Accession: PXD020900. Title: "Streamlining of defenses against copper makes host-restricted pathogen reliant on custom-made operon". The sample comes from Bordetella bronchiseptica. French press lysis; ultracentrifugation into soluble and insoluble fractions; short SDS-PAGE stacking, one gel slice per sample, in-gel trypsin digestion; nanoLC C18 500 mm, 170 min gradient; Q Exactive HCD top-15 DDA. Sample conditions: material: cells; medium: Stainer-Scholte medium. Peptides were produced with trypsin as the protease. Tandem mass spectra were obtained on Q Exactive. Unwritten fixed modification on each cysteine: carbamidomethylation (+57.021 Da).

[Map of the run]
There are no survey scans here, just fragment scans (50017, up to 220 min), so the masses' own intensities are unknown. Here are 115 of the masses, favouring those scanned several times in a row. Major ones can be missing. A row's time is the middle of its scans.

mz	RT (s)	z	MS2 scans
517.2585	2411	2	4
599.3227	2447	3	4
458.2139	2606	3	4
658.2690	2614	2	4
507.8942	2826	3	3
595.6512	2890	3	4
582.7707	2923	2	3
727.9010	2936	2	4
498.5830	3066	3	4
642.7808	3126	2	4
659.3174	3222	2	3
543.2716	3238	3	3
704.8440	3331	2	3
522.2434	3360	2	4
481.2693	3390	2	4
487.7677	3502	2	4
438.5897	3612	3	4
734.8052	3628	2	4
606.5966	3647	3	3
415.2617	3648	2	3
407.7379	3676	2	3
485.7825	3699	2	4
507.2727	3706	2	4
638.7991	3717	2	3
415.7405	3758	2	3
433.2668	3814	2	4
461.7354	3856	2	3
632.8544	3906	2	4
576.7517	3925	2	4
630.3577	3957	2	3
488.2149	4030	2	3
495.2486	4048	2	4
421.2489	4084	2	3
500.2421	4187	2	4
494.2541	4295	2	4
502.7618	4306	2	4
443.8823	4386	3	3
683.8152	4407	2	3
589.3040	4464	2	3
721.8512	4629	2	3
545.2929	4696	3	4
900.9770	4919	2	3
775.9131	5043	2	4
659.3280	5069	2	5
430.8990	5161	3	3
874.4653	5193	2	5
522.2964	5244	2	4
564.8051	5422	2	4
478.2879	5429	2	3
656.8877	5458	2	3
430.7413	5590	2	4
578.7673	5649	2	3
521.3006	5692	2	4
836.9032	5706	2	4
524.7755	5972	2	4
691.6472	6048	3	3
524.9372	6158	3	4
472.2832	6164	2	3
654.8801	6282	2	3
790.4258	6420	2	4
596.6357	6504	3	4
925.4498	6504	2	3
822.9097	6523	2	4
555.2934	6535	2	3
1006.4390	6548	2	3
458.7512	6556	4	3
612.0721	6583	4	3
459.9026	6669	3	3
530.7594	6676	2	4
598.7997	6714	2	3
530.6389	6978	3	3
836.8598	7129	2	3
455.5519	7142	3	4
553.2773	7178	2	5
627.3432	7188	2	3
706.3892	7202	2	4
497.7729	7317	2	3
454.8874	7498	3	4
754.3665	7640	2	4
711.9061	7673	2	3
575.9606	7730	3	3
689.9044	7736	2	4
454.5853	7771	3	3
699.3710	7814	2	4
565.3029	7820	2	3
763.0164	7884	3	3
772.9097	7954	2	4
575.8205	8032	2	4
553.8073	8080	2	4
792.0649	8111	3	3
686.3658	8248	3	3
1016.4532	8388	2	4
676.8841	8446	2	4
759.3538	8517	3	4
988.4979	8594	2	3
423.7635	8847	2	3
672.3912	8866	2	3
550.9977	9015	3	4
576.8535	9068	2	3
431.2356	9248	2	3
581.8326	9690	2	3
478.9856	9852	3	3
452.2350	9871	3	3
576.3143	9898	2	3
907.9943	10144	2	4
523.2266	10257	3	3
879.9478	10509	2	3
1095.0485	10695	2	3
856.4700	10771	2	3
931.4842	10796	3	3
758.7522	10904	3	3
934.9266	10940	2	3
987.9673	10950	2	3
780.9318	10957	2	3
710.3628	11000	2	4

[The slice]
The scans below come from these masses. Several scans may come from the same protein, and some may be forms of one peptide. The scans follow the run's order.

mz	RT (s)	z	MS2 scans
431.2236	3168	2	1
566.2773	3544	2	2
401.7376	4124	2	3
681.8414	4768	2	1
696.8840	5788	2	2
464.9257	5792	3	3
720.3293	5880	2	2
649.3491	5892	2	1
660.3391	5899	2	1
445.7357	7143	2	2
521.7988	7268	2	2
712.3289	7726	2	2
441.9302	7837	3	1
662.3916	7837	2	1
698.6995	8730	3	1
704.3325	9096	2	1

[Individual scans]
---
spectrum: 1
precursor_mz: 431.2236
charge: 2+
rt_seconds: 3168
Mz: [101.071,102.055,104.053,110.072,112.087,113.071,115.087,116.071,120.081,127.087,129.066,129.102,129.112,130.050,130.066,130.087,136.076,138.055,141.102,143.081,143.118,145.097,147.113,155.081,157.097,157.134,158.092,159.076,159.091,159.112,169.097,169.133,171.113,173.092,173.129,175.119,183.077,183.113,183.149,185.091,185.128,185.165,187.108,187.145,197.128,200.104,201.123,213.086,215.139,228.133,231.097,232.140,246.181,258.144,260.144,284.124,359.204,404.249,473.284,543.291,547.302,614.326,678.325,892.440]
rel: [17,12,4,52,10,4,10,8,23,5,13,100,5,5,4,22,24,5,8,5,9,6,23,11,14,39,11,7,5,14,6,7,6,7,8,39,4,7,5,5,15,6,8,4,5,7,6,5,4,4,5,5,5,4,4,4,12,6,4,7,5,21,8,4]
Proposed peptide: none found

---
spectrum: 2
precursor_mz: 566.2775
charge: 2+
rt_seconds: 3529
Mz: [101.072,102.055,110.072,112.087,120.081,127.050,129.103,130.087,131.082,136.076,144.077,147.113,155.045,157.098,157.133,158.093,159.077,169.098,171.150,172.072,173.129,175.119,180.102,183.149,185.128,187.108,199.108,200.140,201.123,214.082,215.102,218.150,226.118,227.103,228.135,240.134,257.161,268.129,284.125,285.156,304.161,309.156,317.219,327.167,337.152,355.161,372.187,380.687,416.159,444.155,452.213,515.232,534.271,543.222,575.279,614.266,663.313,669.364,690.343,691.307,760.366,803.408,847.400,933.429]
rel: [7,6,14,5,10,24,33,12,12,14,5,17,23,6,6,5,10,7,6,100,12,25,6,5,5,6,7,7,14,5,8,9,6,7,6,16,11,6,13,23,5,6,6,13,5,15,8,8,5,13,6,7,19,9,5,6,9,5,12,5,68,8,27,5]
Proposed peptide: GNLSPEGCVAK
Est. probability: 99%
From: Dihydroxy-acid dehydratase 3 (ilvD3, Q7WFQ5)
Peaks accounted for: 102.055 [imm(E)]; 129.103 [y1-H2O]; 130.087 [y1-NH3]; 144.077 [a2]; 147.113 [y1]; 155.045 [b2-NH3]; 172.072 [b2]; 199.108 [internal PE-CO]; 200.140 [y2-H2O]; 201.123 [y2-NH3]; 218.150 [y2]; 227.103 [internal PE]; 228.135 [internal NL]; 257.161 [a3]; 268.129 [b3-NH3]; 284.125 [internal PEG]; 285.156 [b3]; 317.219 [y3]; 355.161 [b4-NH3]; 372.187 [b4]; 380.687 [y7++]; 444.155 [internal PEGC]; 452.213 [b5-NH3]; 534.271 [y5]; 543.222 [internal PEGCV]; 614.266 [internal PEGCVA]; 663.313 [y6]; 760.366 [y7]; 847.400 [y8]

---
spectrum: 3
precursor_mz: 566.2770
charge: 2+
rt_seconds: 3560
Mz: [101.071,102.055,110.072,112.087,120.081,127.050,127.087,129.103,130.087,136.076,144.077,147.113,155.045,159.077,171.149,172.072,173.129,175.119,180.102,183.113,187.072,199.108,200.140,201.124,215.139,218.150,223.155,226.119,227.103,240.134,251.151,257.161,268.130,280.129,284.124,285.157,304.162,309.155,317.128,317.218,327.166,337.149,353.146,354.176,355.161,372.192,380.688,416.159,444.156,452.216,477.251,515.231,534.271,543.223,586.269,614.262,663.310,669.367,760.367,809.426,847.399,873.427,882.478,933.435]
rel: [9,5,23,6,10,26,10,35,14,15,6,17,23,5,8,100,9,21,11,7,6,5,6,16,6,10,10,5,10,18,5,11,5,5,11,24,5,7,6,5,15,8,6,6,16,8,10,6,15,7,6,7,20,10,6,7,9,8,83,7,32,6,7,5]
Same precursor as scan 2. Recurring here: that scan's y1, y2, y3, y5, y6, y7, y7++ and y8.
Proposed peptide: GNLSPEGCVAK
Est. probability: 99%
From: Dihydroxy-acid dehydratase 3 (ilvD3, Q7WFQ5)
Peaks accounted for: 102.055 [imm(E)]; 129.103 [y1-H2O]; 130.087 [y1-NH3]; 144.077 [a2]; 147.113 [y1]; 155.045 [b2-NH3]; 159.077 [internal EG-CO]; 172.072 [b2]; 187.072 [internal EG]; 199.108 [internal PE-CO]; 200.140 [y2-H2O]; 201.124 [y2-NH3]; 218.150 [y2]; 227.103 [internal PE]; 257.161 [a3]; 268.130 [b3-NH3]; 284.124 [internal PEG]; 285.157 [b3]; 317.128 [internal GCV]; 317.218 [y3]; 354.176 [b4-H2O]; 355.161 [b4-NH3]; 372.192 [b4]; 380.688 [y7++]; 444.156 [internal PEGC]; 452.216 [b5-NH3]; 477.251 [y4]; 534.271 [y5]; 543.223 [internal PEGCV]; 614.262 [internal PEGCVA]; 663.310 [y6]; 760.367 [y7]; 847.399 [y8]

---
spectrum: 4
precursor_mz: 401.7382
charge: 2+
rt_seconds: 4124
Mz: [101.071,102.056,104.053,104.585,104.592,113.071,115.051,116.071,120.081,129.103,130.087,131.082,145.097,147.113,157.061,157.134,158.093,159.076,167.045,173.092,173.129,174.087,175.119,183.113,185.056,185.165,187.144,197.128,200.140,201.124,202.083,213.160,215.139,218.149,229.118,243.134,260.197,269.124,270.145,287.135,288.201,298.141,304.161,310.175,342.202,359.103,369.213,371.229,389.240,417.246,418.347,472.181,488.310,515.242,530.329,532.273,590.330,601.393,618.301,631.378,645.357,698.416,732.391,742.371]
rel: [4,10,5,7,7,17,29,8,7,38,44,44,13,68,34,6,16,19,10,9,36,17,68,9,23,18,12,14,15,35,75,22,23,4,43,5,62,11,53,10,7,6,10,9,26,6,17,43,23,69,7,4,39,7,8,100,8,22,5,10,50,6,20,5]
Proposed peptide: SNIVEIK
Est. probability: 99%
From: Dihydrolipoyl dehydrogenase (lpdA, A0A0H3LMF8)
Peaks accounted for: 102.056 [imm(E)]; 129.103 [y1-H2O]; 130.087 [y1-NH3]; 147.113 [y1]; 174.087 [a2]; 185.056 [b2-NH3]; 202.083 [b2]; 260.197 [y2]; 298.141 [b3-NH3]; 342.202 [internal IVE]; 371.229 [y3-H2O]; 389.240 [y3]; 488.310 [y4]; 601.393 [y5]; 698.416 [y6-NH3]

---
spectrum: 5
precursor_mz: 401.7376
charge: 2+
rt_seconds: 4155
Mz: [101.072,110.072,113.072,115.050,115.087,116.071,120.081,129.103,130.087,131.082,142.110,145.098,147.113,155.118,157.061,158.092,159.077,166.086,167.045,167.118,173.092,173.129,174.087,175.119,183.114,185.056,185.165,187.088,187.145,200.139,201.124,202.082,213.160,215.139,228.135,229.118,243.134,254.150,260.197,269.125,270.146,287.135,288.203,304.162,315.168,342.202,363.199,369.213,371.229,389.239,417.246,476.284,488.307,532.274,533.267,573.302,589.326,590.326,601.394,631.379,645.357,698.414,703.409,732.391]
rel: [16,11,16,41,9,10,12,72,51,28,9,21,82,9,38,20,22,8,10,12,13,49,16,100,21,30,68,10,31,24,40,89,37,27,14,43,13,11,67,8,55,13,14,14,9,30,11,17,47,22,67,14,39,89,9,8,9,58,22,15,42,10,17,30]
The same precursor as scan 4. The peaks in common include that scan's b2, y1, y2, y3, y4 and y5.
Proposed peptide: SNIVEIK
Est. probability: 99%
From: Dihydrolipoyl dehydrogenase (lpdA, A0A0H3LMF8)
Peaks accounted for: 129.103 [y1-H2O]; 130.087 [y1-NH3]; 147.113 [y1]; 174.087 [a2]; 185.056 [b2-NH3]; 202.082 [b2]; 260.197 [y2]; 315.168 [b3]; 342.202 [internal IVE]; 371.229 [y3-H2O]; 389.239 [y3]; 488.307 [y4]; 601.394 [y5]; 698.414 [y6-NH3]

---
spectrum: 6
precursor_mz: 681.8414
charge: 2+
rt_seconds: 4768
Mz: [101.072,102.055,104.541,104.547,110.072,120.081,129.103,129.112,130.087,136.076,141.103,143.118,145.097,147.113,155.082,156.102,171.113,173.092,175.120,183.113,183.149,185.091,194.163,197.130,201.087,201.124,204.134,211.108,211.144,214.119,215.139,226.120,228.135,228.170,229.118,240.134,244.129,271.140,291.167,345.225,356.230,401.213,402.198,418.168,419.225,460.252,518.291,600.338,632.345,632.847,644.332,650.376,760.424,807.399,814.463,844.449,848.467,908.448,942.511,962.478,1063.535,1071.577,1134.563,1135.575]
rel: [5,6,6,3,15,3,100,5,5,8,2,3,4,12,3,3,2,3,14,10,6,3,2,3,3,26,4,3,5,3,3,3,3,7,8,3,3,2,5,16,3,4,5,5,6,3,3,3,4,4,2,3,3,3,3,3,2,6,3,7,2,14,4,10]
Proposed peptide: unassigned

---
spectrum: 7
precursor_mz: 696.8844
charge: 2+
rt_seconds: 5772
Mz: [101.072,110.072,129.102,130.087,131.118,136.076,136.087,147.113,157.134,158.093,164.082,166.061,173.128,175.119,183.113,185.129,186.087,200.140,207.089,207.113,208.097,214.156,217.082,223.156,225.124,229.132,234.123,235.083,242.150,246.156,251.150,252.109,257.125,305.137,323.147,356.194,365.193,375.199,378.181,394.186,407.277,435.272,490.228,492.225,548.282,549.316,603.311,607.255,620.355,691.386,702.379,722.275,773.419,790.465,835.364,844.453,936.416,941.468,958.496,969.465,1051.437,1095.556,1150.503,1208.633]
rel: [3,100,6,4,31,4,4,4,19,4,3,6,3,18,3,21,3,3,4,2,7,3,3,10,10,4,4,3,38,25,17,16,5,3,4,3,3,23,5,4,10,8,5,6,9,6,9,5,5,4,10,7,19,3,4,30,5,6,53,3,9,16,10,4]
Proposed peptide: ALLHNAAVIDEAR
Est. probability: 99%
From: Dihydrolipoyl dehydrogenase (lpdA, A0A0H3LMF8)
Peaks accounted for: 110.072 [imm(H)]; 157.134 [a2]; 158.093 [y1-NH3]; 175.119 [y1]; 185.129 [b2]; 186.087 [internal NA]; 223.156 [internal LH-CO]; 229.132 [y2-NH3]; 242.150 [internal AAV]; 246.156 [y2]; 251.150 [internal LH]; 252.109 [internal HN]; 257.125 [internal NAA]; 323.147 [internal HNA]; 356.194 [internal NAAV]; 365.193 [internal LHN]; 375.199 [y3]; 394.186 [internal HNAA]; 407.277 [a4]; 435.272 [b4]; 490.228 [y4]; 548.282 [y10++]; 549.316 [b5]; 603.311 [y5]; 620.355 [b6]; 691.386 [b7]; 702.379 [y6]; 773.419 [y7]; 790.465 [b8]; 844.453 [y8]; 941.468 [y9-NH3]; 958.496 [y9]; 1095.556 [y10]; 1208.633 [y11]

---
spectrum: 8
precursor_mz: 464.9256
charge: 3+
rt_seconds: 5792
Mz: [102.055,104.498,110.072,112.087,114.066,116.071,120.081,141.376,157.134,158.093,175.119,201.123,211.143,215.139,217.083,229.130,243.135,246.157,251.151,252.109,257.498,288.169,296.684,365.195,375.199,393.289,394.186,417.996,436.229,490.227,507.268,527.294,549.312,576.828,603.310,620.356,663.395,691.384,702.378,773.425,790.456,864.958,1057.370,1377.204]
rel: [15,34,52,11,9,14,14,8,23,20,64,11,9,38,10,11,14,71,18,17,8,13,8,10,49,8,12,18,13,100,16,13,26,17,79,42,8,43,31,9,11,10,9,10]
The same neutral mass as scan 7, in a different charge state and at about the same time. Shared peaks include that scan's b7, b8, y1, y2, y3, y4, y5 and y6.
Proposed peptide: ALLHNAAVIDEAR
Est. probability: 99%
From: Dihydrolipoyl dehydrogenase (lpdA, A0A0H3LMF8)
Peaks accounted for: 102.055 [imm(E)]; 110.072 [imm(H)]; 112.087 [imm(R-NH3)]; 157.134 [a2]; 158.093 [y1-NH3]; 175.119 [y1]; 229.130 [y2-NH3]; 246.157 [y2]; 251.151 [internal LH]; 252.109 [internal HN]; 365.195 [internal LHN]; 375.199 [y3]; 394.186 [internal HNAA]; 436.229 [internal LHNA]; 490.227 [y4]; 549.312 [b5]; 603.310 [y5]; 620.356 [b6]; 663.395 [a7]; 691.384 [b7]; 702.378 [y6]; 790.456 [b8]

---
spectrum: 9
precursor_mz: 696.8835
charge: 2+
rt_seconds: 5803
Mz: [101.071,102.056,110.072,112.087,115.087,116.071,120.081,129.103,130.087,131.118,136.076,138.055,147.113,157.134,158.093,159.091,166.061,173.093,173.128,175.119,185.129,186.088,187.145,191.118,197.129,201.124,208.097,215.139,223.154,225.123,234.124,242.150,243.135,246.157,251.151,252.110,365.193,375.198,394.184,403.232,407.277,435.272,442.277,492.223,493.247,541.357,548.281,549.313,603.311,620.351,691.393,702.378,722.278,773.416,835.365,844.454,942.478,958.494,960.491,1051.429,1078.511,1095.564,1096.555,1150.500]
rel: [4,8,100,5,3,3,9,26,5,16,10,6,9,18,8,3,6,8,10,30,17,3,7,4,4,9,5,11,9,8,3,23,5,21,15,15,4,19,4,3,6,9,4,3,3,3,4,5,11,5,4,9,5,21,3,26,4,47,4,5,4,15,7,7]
Same precursor as scan 7. The peaks in common include that scan's y3, y5, y6, y7, y8, y9, y10 and y10++.
Proposed peptide: ALLHNAAVIDEAR
Est. probability: 99%
From: Dihydrolipoyl dehydrogenase (lpdA, A0A0H3LMF8)
Peaks accounted for: 102.056 [imm(E)]; 110.072 [imm(H)]; 112.087 [imm(R-NH3)]; 157.134 [a2]; 158.093 [y1-NH3]; 175.119 [y1]; 185.129 [b2]; 186.088 [internal NA]; 223.154 [internal LH-CO]; 242.150 [internal AAV]; 246.157 [y2]; 251.151 [internal LH]; 252.110 [internal HN]; 365.193 [internal LHN]; 375.198 [y3]; 394.184 [internal HNAA]; 407.277 [a4]; 435.272 [b4]; 548.281 [y10++]; 549.313 [b5]; 603.311 [y5]; 620.351 [b6]; 691.393 [b7]; 702.378 [y6]; 773.416 [y7]; 844.454 [y8]; 958.494 [y9]; 1095.564 [y10]

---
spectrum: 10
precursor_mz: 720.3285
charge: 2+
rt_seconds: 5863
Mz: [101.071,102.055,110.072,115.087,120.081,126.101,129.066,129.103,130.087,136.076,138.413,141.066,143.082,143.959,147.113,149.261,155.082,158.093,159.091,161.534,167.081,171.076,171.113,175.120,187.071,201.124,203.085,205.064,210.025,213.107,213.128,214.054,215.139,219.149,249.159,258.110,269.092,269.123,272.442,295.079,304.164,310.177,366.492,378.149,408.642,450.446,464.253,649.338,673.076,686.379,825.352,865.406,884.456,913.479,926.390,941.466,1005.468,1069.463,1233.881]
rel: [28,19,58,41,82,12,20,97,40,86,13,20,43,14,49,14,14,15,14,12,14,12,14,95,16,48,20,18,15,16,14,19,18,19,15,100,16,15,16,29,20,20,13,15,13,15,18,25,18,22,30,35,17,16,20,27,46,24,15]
Proposed peptide: AADLGM[Oxidation]DTVM[Oxidation]VER
Est. probability: 99%
From: Dihydrolipoyl dehydrogenase (lpdA, A0A0H3LMF8)
Peaks accounted for: 102.055 [imm(E)]; 115.087 [a2]; 143.082 [b2]; 158.093 [y1-NH3]; 175.120 [y1]; 258.110 [b3]; 304.164 [y2]; 649.338 [y5]; 865.406 [y7]; 1005.468 [y9-CH4SO]; 1069.463 [y9]

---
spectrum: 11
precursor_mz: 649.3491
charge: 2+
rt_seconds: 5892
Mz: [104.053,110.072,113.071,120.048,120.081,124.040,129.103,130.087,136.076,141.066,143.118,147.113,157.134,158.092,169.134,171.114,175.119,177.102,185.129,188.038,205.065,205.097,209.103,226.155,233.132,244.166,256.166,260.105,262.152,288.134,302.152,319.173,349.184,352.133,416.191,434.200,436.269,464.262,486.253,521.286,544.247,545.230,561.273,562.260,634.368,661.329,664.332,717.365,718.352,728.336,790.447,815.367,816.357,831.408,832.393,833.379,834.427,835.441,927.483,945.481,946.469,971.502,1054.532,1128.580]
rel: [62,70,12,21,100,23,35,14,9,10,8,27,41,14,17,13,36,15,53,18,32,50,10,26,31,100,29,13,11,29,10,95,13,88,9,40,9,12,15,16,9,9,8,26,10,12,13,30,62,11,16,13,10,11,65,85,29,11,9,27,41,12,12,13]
Proposed peptide: ALAAHGISFGEPK
Est. probability: 99%
From: Dihydrolipoyl dehydrogenase (lpdA, A0A0H3LMF8)
Peaks accounted for: 110.072 [imm(H)]; 120.081 [imm(F)]; 129.103 [y1-H2O]; 130.087 [y1-NH3]; 147.113 [y1]; 157.134 [a2]; 185.129 [b2]; 226.155 [y2-H2O]; 244.166 [y2]; 256.166 [b3]; 436.269 [a5]; 464.262 [b5]; 486.253 [y9++]; 521.286 [b6]; 634.368 [b7]; 664.332 [y6]; 971.502 [y9]; 1054.532 [b11]

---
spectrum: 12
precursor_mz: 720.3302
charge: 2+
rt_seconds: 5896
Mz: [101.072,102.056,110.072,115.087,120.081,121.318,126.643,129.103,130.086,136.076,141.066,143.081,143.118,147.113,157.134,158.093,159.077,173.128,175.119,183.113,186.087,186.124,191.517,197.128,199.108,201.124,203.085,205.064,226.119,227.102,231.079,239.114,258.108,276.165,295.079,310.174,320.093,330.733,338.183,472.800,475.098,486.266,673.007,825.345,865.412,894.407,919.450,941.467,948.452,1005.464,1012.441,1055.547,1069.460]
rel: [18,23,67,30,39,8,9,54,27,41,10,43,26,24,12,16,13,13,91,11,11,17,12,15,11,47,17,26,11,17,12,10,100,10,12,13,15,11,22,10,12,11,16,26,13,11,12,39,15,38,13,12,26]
Same precursor as scan 10. Shared peaks include scan 10's b2, b3, y1, y7 and y9.
Proposed peptide: AADLGM[Oxidation]DTVM[Oxidation]VER
Est. probability: 99%
From: Dihydrolipoyl dehydrogenase (lpdA, A0A0H3LMF8)
Peaks accounted for: 102.056 [imm(E)]; 115.087 [a2]; 143.081 [b2]; 158.093 [y1-NH3]; 175.119 [y1]; 258.108 [b3]; 320.093 [internal GM[Oxidation]D]; 486.266 [y4-CH4SO]; 865.412 [y7]; 948.452 [y8-CH4SO]; 1005.464 [y9-CH4SO]; 1012.441 [y8]; 1069.460 [y9]

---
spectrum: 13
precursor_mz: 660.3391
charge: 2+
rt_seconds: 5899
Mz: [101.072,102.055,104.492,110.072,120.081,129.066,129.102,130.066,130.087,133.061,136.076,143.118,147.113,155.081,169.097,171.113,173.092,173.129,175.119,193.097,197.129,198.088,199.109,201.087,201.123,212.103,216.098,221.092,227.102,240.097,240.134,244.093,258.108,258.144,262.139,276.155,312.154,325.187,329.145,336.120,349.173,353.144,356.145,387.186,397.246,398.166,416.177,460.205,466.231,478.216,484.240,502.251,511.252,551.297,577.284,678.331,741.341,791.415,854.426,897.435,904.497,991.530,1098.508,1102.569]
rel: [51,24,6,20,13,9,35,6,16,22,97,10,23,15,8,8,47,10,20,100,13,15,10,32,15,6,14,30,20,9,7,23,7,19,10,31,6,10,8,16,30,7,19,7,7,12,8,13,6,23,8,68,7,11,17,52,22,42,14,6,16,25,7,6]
Proposed peptide: AEQSLITVESDK
Est. probability: 99%
From: Dihydrolipoyl dehydrogenase (lpdA, A0A0H3LMF8)
Peaks accounted for: 101.072 [imm(Q)]; 102.055 [imm(E)]; 129.102 [y1-H2O]; 130.087 [y1-NH3]; 147.113 [y1]; 173.092 [a2]; 201.087 [b2]; 262.139 [y2]; 329.145 [b3]; 349.173 [y3]; 398.166 [b4-H2O]; 416.177 [b4]; 460.205 [y4-H2O]; 478.216 [y4]; 511.252 [b5-H2O]; 551.297 [y10-H2O++]; 577.284 [y5]; 678.331 [y6]; 791.415 [y7]; 904.497 [y8]; 991.530 [y9]; 1102.569 [y10-NH3]

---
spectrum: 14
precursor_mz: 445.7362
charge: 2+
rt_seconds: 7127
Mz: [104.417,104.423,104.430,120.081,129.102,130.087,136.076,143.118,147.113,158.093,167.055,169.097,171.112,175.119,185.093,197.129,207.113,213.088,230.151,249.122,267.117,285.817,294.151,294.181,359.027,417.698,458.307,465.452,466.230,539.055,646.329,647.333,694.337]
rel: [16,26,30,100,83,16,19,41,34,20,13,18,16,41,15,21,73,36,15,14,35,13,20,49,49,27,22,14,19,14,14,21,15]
Proposed peptide: VPDIGDFK
Est. probability: 98%
From: Dihydrolipoyl dehydrogenase (lpdA, A0A0H3LMF8)
Peaks accounted for: 120.081 [imm(F)]; 129.102 [y1-H2O]; 130.087 [y1-NH3]; 147.113 [y1]; 197.129 [b2]; 294.181 [y2]; 466.230 [y4]; 694.337 [y6]

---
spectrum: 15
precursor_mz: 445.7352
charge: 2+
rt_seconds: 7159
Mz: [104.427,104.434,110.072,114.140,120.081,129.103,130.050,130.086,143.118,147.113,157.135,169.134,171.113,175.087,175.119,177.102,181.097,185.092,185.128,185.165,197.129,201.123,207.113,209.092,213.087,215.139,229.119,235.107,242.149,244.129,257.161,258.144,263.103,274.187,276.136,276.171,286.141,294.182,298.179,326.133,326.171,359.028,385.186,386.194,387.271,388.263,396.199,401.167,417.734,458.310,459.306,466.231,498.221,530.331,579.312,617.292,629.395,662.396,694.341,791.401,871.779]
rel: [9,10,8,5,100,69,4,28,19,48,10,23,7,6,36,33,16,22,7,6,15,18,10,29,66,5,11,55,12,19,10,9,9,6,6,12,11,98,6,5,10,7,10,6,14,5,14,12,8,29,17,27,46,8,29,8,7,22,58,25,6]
The same precursor as scan 14. Recurring here: that scan's b2, y1, y2, y4 and y6.
Proposed peptide: VPDIGDFK
Est. probability: 99%
From: Dihydrolipoyl dehydrogenase (lpdA, A0A0H3LMF8)
Peaks accounted for: 120.081 [imm(F)]; 129.103 [y1-H2O]; 130.086 [y1-NH3]; 147.113 [y1]; 169.134 [a2]; 197.129 [b2]; 276.171 [y2-H2O]; 286.141 [internal DIG]; 294.182 [y2]; 326.171 [internal PDI]; 396.199 [y7++]; 401.167 [internal DIGD]; 466.231 [y4]; 498.221 [internal PDIGD]; 579.312 [y5]; 694.341 [y6]; 791.401 [y7]

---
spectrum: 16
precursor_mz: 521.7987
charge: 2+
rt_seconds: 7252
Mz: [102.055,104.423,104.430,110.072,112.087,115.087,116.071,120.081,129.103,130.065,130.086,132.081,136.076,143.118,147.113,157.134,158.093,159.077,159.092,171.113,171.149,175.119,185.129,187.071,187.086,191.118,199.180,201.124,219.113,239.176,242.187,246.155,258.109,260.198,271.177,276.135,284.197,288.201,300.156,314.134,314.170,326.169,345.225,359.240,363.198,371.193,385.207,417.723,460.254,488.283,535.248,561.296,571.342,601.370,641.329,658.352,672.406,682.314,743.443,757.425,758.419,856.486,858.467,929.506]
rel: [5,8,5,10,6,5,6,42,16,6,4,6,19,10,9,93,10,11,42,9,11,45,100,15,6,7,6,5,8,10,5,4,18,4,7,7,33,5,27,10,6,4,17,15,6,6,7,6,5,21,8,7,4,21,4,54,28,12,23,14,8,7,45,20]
Proposed peptide: LADAAIEAIR
Est. probability: 99%
From: Dihydroxy-acid dehydratase 3 (ilvD3, Q7WFQ5)
Peaks accounted for: 102.055 [imm(E)]; 112.087 [imm(R-NH3)]; 157.134 [a2]; 158.093 [y1-NH3]; 159.077 [internal AD-CO]; 175.119 [y1]; 185.129 [b2]; 187.071 [internal AD]; 258.109 [internal ADA]; 271.177 [y2-NH3]; 288.201 [y2]; 300.156 [b3]; 314.170 [internal AIE]; 359.240 [y3]; 371.193 [b4]; 385.207 [internal AAIE]; 488.283 [y4]; 601.370 [y5]; 672.406 [y6]; 743.443 [y7]; 858.467 [y8]; 929.506 [y9]
Apparently also in the isolation window: ALVVPTDVAR/2 at m/z 520.81, with 246.155 [y2]; 284.197 [b3]; 345.225 [y3]; 460.254 [y4]; 561.296 [y5]; 658.352 [y6]; 757.425 [y7]; 856.486 [y8]

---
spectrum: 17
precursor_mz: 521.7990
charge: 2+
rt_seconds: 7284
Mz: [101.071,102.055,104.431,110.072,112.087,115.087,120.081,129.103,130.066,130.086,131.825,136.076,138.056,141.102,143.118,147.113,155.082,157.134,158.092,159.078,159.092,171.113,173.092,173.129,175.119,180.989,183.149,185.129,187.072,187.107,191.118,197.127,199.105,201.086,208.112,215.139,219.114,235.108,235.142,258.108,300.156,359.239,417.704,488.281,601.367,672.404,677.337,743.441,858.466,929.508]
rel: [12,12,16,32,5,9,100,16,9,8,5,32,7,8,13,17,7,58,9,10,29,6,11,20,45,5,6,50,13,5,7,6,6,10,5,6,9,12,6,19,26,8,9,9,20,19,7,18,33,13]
The same precursor as scan 16. The peaks in common include that scan's y1, y3, y4, y5, y6, y7, y8 and y9.
Proposed peptide: LADAAIEAIR
Est. probability: 99%
From: Dihydroxy-acid dehydratase 3 (ilvD3, Q7WFQ5)
Peaks accounted for: 102.055 [imm(E)]; 112.087 [imm(R-NH3)]; 157.134 [a2]; 158.092 [y1-NH3]; 175.119 [y1]; 185.129 [b2]; 258.108 [internal ADA]; 300.156 [b3]; 359.239 [y3]; 488.281 [y4]; 601.367 [y5]; 672.404 [y6]; 743.441 [y7]; 858.466 [y8]; 929.508 [y9]

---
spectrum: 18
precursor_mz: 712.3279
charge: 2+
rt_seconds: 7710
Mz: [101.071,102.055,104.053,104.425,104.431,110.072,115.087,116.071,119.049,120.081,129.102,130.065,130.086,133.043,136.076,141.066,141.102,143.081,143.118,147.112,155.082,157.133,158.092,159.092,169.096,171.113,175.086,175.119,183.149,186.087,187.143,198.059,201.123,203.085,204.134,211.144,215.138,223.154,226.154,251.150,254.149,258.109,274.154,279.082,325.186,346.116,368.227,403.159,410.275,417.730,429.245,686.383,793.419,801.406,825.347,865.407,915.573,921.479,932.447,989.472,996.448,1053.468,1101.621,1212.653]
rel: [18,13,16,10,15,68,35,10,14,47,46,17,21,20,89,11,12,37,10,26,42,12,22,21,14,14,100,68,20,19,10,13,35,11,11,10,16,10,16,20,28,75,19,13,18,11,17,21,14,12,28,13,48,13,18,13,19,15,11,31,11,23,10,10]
Compared with scan 10, this peptide measures about 16.00 Da lighter. Recurring here: scan 10's b2, b3, y1 and y7. Shifted by that mass: scan 10's y9 to 1053.468.
Proposed peptide: AADLGMDTVM[Oxidation]VER
Est. probability: 95%
From: Dihydrolipoyl dehydrogenase (lpdA, A0A0H3LMF8)
Peaks accounted for: 102.055 [imm(E)]; 104.053 [imm(M)]; 115.087 [a2]; 143.081 [b2]; 158.092 [y1-NH3]; 175.119 [y1]; 258.109 [b3]; 686.383 [y6-CH4SO]; 801.406 [y7-CH4SO]; 865.407 [y7]; 932.447 [y8-CH4SO]; 989.472 [y9-CH4SO]; 996.448 [y8]; 1053.468 [y9]

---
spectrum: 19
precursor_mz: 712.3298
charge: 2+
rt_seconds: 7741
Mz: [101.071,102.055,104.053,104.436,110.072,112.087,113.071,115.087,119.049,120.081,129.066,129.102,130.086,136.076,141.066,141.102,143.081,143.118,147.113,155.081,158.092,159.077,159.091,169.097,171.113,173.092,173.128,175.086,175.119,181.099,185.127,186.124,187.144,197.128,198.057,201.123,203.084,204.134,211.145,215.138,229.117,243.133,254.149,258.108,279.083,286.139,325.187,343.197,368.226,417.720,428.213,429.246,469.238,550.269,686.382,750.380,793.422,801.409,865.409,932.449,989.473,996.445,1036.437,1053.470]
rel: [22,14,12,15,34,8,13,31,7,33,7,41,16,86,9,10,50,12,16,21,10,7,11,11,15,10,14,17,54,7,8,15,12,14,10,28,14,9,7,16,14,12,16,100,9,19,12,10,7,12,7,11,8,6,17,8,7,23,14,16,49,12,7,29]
Same precursor as scan 18. Recurring here: scan 18's b2, b3, y1, y7, y8 and y9.
Proposed peptide: AADLGMDTVM[Oxidation]VER
Est. probability: 99%
From: Dihydrolipoyl dehydrogenase (lpdA, A0A0H3LMF8)
Peaks accounted for: 102.055 [imm(E)]; 104.053 [imm(M)]; 112.087 [imm(R-NH3)]; 115.087 [a2]; 143.081 [b2]; 158.092 [y1-NH3]; 175.119 [y1]; 258.108 [b3]; 286.139 [internal DLG]; 428.213 [b5]; 550.269 [y4]; 686.382 [y6-CH4SO]; 750.380 [y6]; 801.409 [y7-CH4SO]; 865.409 [y7]; 932.449 [y8-CH4SO]; 989.473 [y9-CH4SO]; 996.445 [y8]; 1036.437 [y9-NH3]; 1053.470 [y9]

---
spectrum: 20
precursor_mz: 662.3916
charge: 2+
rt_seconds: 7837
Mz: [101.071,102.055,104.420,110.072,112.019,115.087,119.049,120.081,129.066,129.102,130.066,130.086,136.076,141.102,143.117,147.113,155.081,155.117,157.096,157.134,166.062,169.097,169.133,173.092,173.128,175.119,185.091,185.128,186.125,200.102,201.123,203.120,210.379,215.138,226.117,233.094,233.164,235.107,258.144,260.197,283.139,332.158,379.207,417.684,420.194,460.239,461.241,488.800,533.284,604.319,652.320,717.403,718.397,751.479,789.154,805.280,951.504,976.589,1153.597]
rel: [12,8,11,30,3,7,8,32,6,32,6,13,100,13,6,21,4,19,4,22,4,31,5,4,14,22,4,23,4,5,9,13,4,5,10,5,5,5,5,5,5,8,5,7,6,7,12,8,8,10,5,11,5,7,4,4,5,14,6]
Proposed peptide: ALYPQGHLAILK
Est. probability: 90%
From: Dihydroxy-acid dehydratase 3 (ilvD3, Q7WFQ5)
Peaks accounted for: 101.071 [imm(Q)]; 110.072 [imm(H)]; 129.102 [y1-H2O]; 130.086 [y1-NH3]; 136.076 [imm(Y)]; 147.113 [y1]; 157.134 [a2]; 185.128 [b2]; 260.197 [y2]; 283.139 [internal PQG]; 379.207 [internal GHLA]; 488.800 [y9++]; 533.284 [internal PQGHL]; 604.319 [internal PQGHLA]; 751.479 [y7]; 951.504 [b9]; 976.589 [y9]

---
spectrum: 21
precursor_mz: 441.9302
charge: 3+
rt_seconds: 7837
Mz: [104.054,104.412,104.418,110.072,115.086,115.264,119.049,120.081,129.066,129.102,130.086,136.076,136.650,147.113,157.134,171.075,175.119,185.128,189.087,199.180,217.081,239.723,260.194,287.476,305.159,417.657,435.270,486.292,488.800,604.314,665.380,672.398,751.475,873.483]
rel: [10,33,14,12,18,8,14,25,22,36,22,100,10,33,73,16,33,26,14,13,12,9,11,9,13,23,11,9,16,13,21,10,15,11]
Same neutral mass as scan 20, at another charge and at about the same time. Recurring here: that scan's b2, y1, y2, y7 and y9++.
Proposed peptide: ALYPQGHLAILK
Est. probability: 90%
From: Dihydroxy-acid dehydratase 3 (ilvD3, Q7WFQ5)
Peaks accounted for: 110.072 [imm(H)]; 129.102 [y1-H2O]; 130.086 [y1-NH3]; 136.076 [imm(Y)]; 147.113 [y1]; 157.134 [a2]; 185.128 [b2]; 260.194 [y2]; 435.270 [internal HLAI]; 488.800 [y9++]; 751.475 [y7]

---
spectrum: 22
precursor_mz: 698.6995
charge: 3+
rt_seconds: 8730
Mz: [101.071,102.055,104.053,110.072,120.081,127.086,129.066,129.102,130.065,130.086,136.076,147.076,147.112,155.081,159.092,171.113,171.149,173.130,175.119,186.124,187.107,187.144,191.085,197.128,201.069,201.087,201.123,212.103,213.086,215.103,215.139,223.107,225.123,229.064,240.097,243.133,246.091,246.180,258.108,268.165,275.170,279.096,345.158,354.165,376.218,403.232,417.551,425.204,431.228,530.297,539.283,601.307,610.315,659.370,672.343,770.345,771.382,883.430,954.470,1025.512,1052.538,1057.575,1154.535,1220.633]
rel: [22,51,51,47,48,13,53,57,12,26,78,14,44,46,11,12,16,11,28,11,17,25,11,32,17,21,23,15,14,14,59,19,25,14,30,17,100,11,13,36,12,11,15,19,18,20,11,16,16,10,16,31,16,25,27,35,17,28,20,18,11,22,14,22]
Proposed peptide: MNVPGIYVYGGTIKPGHYK
Est. probability: 90%
From: Dihydroxy-acid dehydratase 3 (ilvD3, Q7WFQ5)
Peaks accounted for: 104.053 [imm(M)]; 110.072 [imm(H)]; 129.102 [y1-H2O]; 130.086 [y1-NH3]; 136.076 [imm(Y)]; 147.076 [y2-NH3++]; 147.112 [y1]; 229.064 [b2-NH3]; 246.091 [b2]; 268.165 [internal PGI]; 345.158 [b3]; 431.228 [internal PGIY]; 530.297 [internal PGIYV]; 601.307 [y5]; 1057.575 [y10]; 1220.633 [y11]
Apparently also in the isolation window: ELEAALCAYTGAK/2 at m/z 698.84, with 243.133 [b2]; 275.170 [y3]; 376.218 [y4]; 539.283 [y5]; 610.315 [y6]; 770.345 [y7]; 883.430 [y8]; 954.470 [y9]; 1025.512 [y10]

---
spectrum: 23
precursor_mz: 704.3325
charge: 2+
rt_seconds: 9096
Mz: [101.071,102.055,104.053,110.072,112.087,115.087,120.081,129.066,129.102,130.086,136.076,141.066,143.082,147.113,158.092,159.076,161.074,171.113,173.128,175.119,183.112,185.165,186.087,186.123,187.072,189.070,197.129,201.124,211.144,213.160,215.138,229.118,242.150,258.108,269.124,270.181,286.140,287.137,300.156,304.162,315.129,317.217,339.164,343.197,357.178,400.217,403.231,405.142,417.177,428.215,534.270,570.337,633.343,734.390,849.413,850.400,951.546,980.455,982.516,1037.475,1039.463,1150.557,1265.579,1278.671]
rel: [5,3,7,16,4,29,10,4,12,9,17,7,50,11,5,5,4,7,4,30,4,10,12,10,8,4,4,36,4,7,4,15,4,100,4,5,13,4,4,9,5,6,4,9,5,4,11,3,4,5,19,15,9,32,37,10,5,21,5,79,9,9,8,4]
Relative to scan 18, this peptide measures about 15.99 Da lighter. Recurring here: that scan's b2, b3 and y1. Shifted by that mass: scan 18's y7 to 849.413, y8 to 980.455, y9 to 1037.475.
Proposed peptide: AADLGMDTVMVER
Est. probability: 99%
From: Dihydrolipoyl dehydrogenase (lpdA, A0A0H3LMF8)
Peaks accounted for: 102.055 [imm(E)]; 104.053 [imm(M)]; 112.087 [imm(R-NH3)]; 115.087 [a2]; 143.082 [b2]; 158.092 [y1-NH3]; 159.076 [internal AD-CO]; 161.074 [internal GM-CO]; 171.113 [internal LG]; 173.128 [internal TV-CO]; 175.119 [y1]; 183.112 [internal TV-H2O]; 187.072 [internal AD]; 189.070 [internal GM]; 201.124 [internal TV]; 229.118 [internal DL]; 258.108 [b3]; 286.140 [internal DLG]; 287.137 [y2-NH3]; 300.156 [internal ADL]; 304.162 [y2]; 357.178 [internal ADLG]; 400.217 [a5]; 403.231 [y3]; 405.142 [internal GMDT]; 417.177 [internal DLGM]; 428.215 [b5]; 534.270 [y4]; 633.343 [y5]; 734.390 [y6]; 849.413 [y7]; 980.455 [y8]; 1037.475 [y9]; 1150.557 [y10]; 1265.579 [y11]

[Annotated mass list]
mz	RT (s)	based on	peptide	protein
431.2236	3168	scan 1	unassigned	-
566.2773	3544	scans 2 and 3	GNLSPEGCVAK	ilvD3
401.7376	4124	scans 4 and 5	SNIVEIK	lpdA
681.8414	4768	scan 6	unassigned	-
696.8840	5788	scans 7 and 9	ALLHNAAVIDEAR	lpdA
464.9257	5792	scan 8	ALLHNAAVIDEAR	lpdA
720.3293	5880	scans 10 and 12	AADLGM[Oxidation]DTVM[Oxidation]VER	lpdA
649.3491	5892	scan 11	ALAAHGISFGEPK	lpdA
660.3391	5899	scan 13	AEQSLITVESDK	lpdA
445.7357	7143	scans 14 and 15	VPDIGDFK	lpdA
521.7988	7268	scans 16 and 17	LADAAIEAIR	ilvD3
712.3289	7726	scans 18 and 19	AADLGMDTVM[Oxidation]VER	lpdA
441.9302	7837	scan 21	ALYPQGHLAILK	ilvD3
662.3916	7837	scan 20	ALYPQGHLAILK	ilvD3
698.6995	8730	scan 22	MNVPGIYVYGGTIKPGHYK	ilvD3
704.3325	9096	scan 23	AADLGMDTVMVER	lpdA

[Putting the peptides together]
- Scans 2, 3, 16, 17, 20, 21 and 22: 4 peptides of Dihydroxy-acid dehydratase 3 (ilvD3, Q7WFQ5). These scans cover residues 57-66, 137-155 and 373-395 of its 561 residues.
- Scans 4, 5, 7, 8, 9, 10, 11, 12, 13, 14, 15, 18, 19 and 23: 6 peptides of Dihydrolipoyl dehydrogenase (lpdA, A0A0H3LMF8). These scans cover residues 2-16, 33-44, 143-155 and 173-198 of its 591 residues.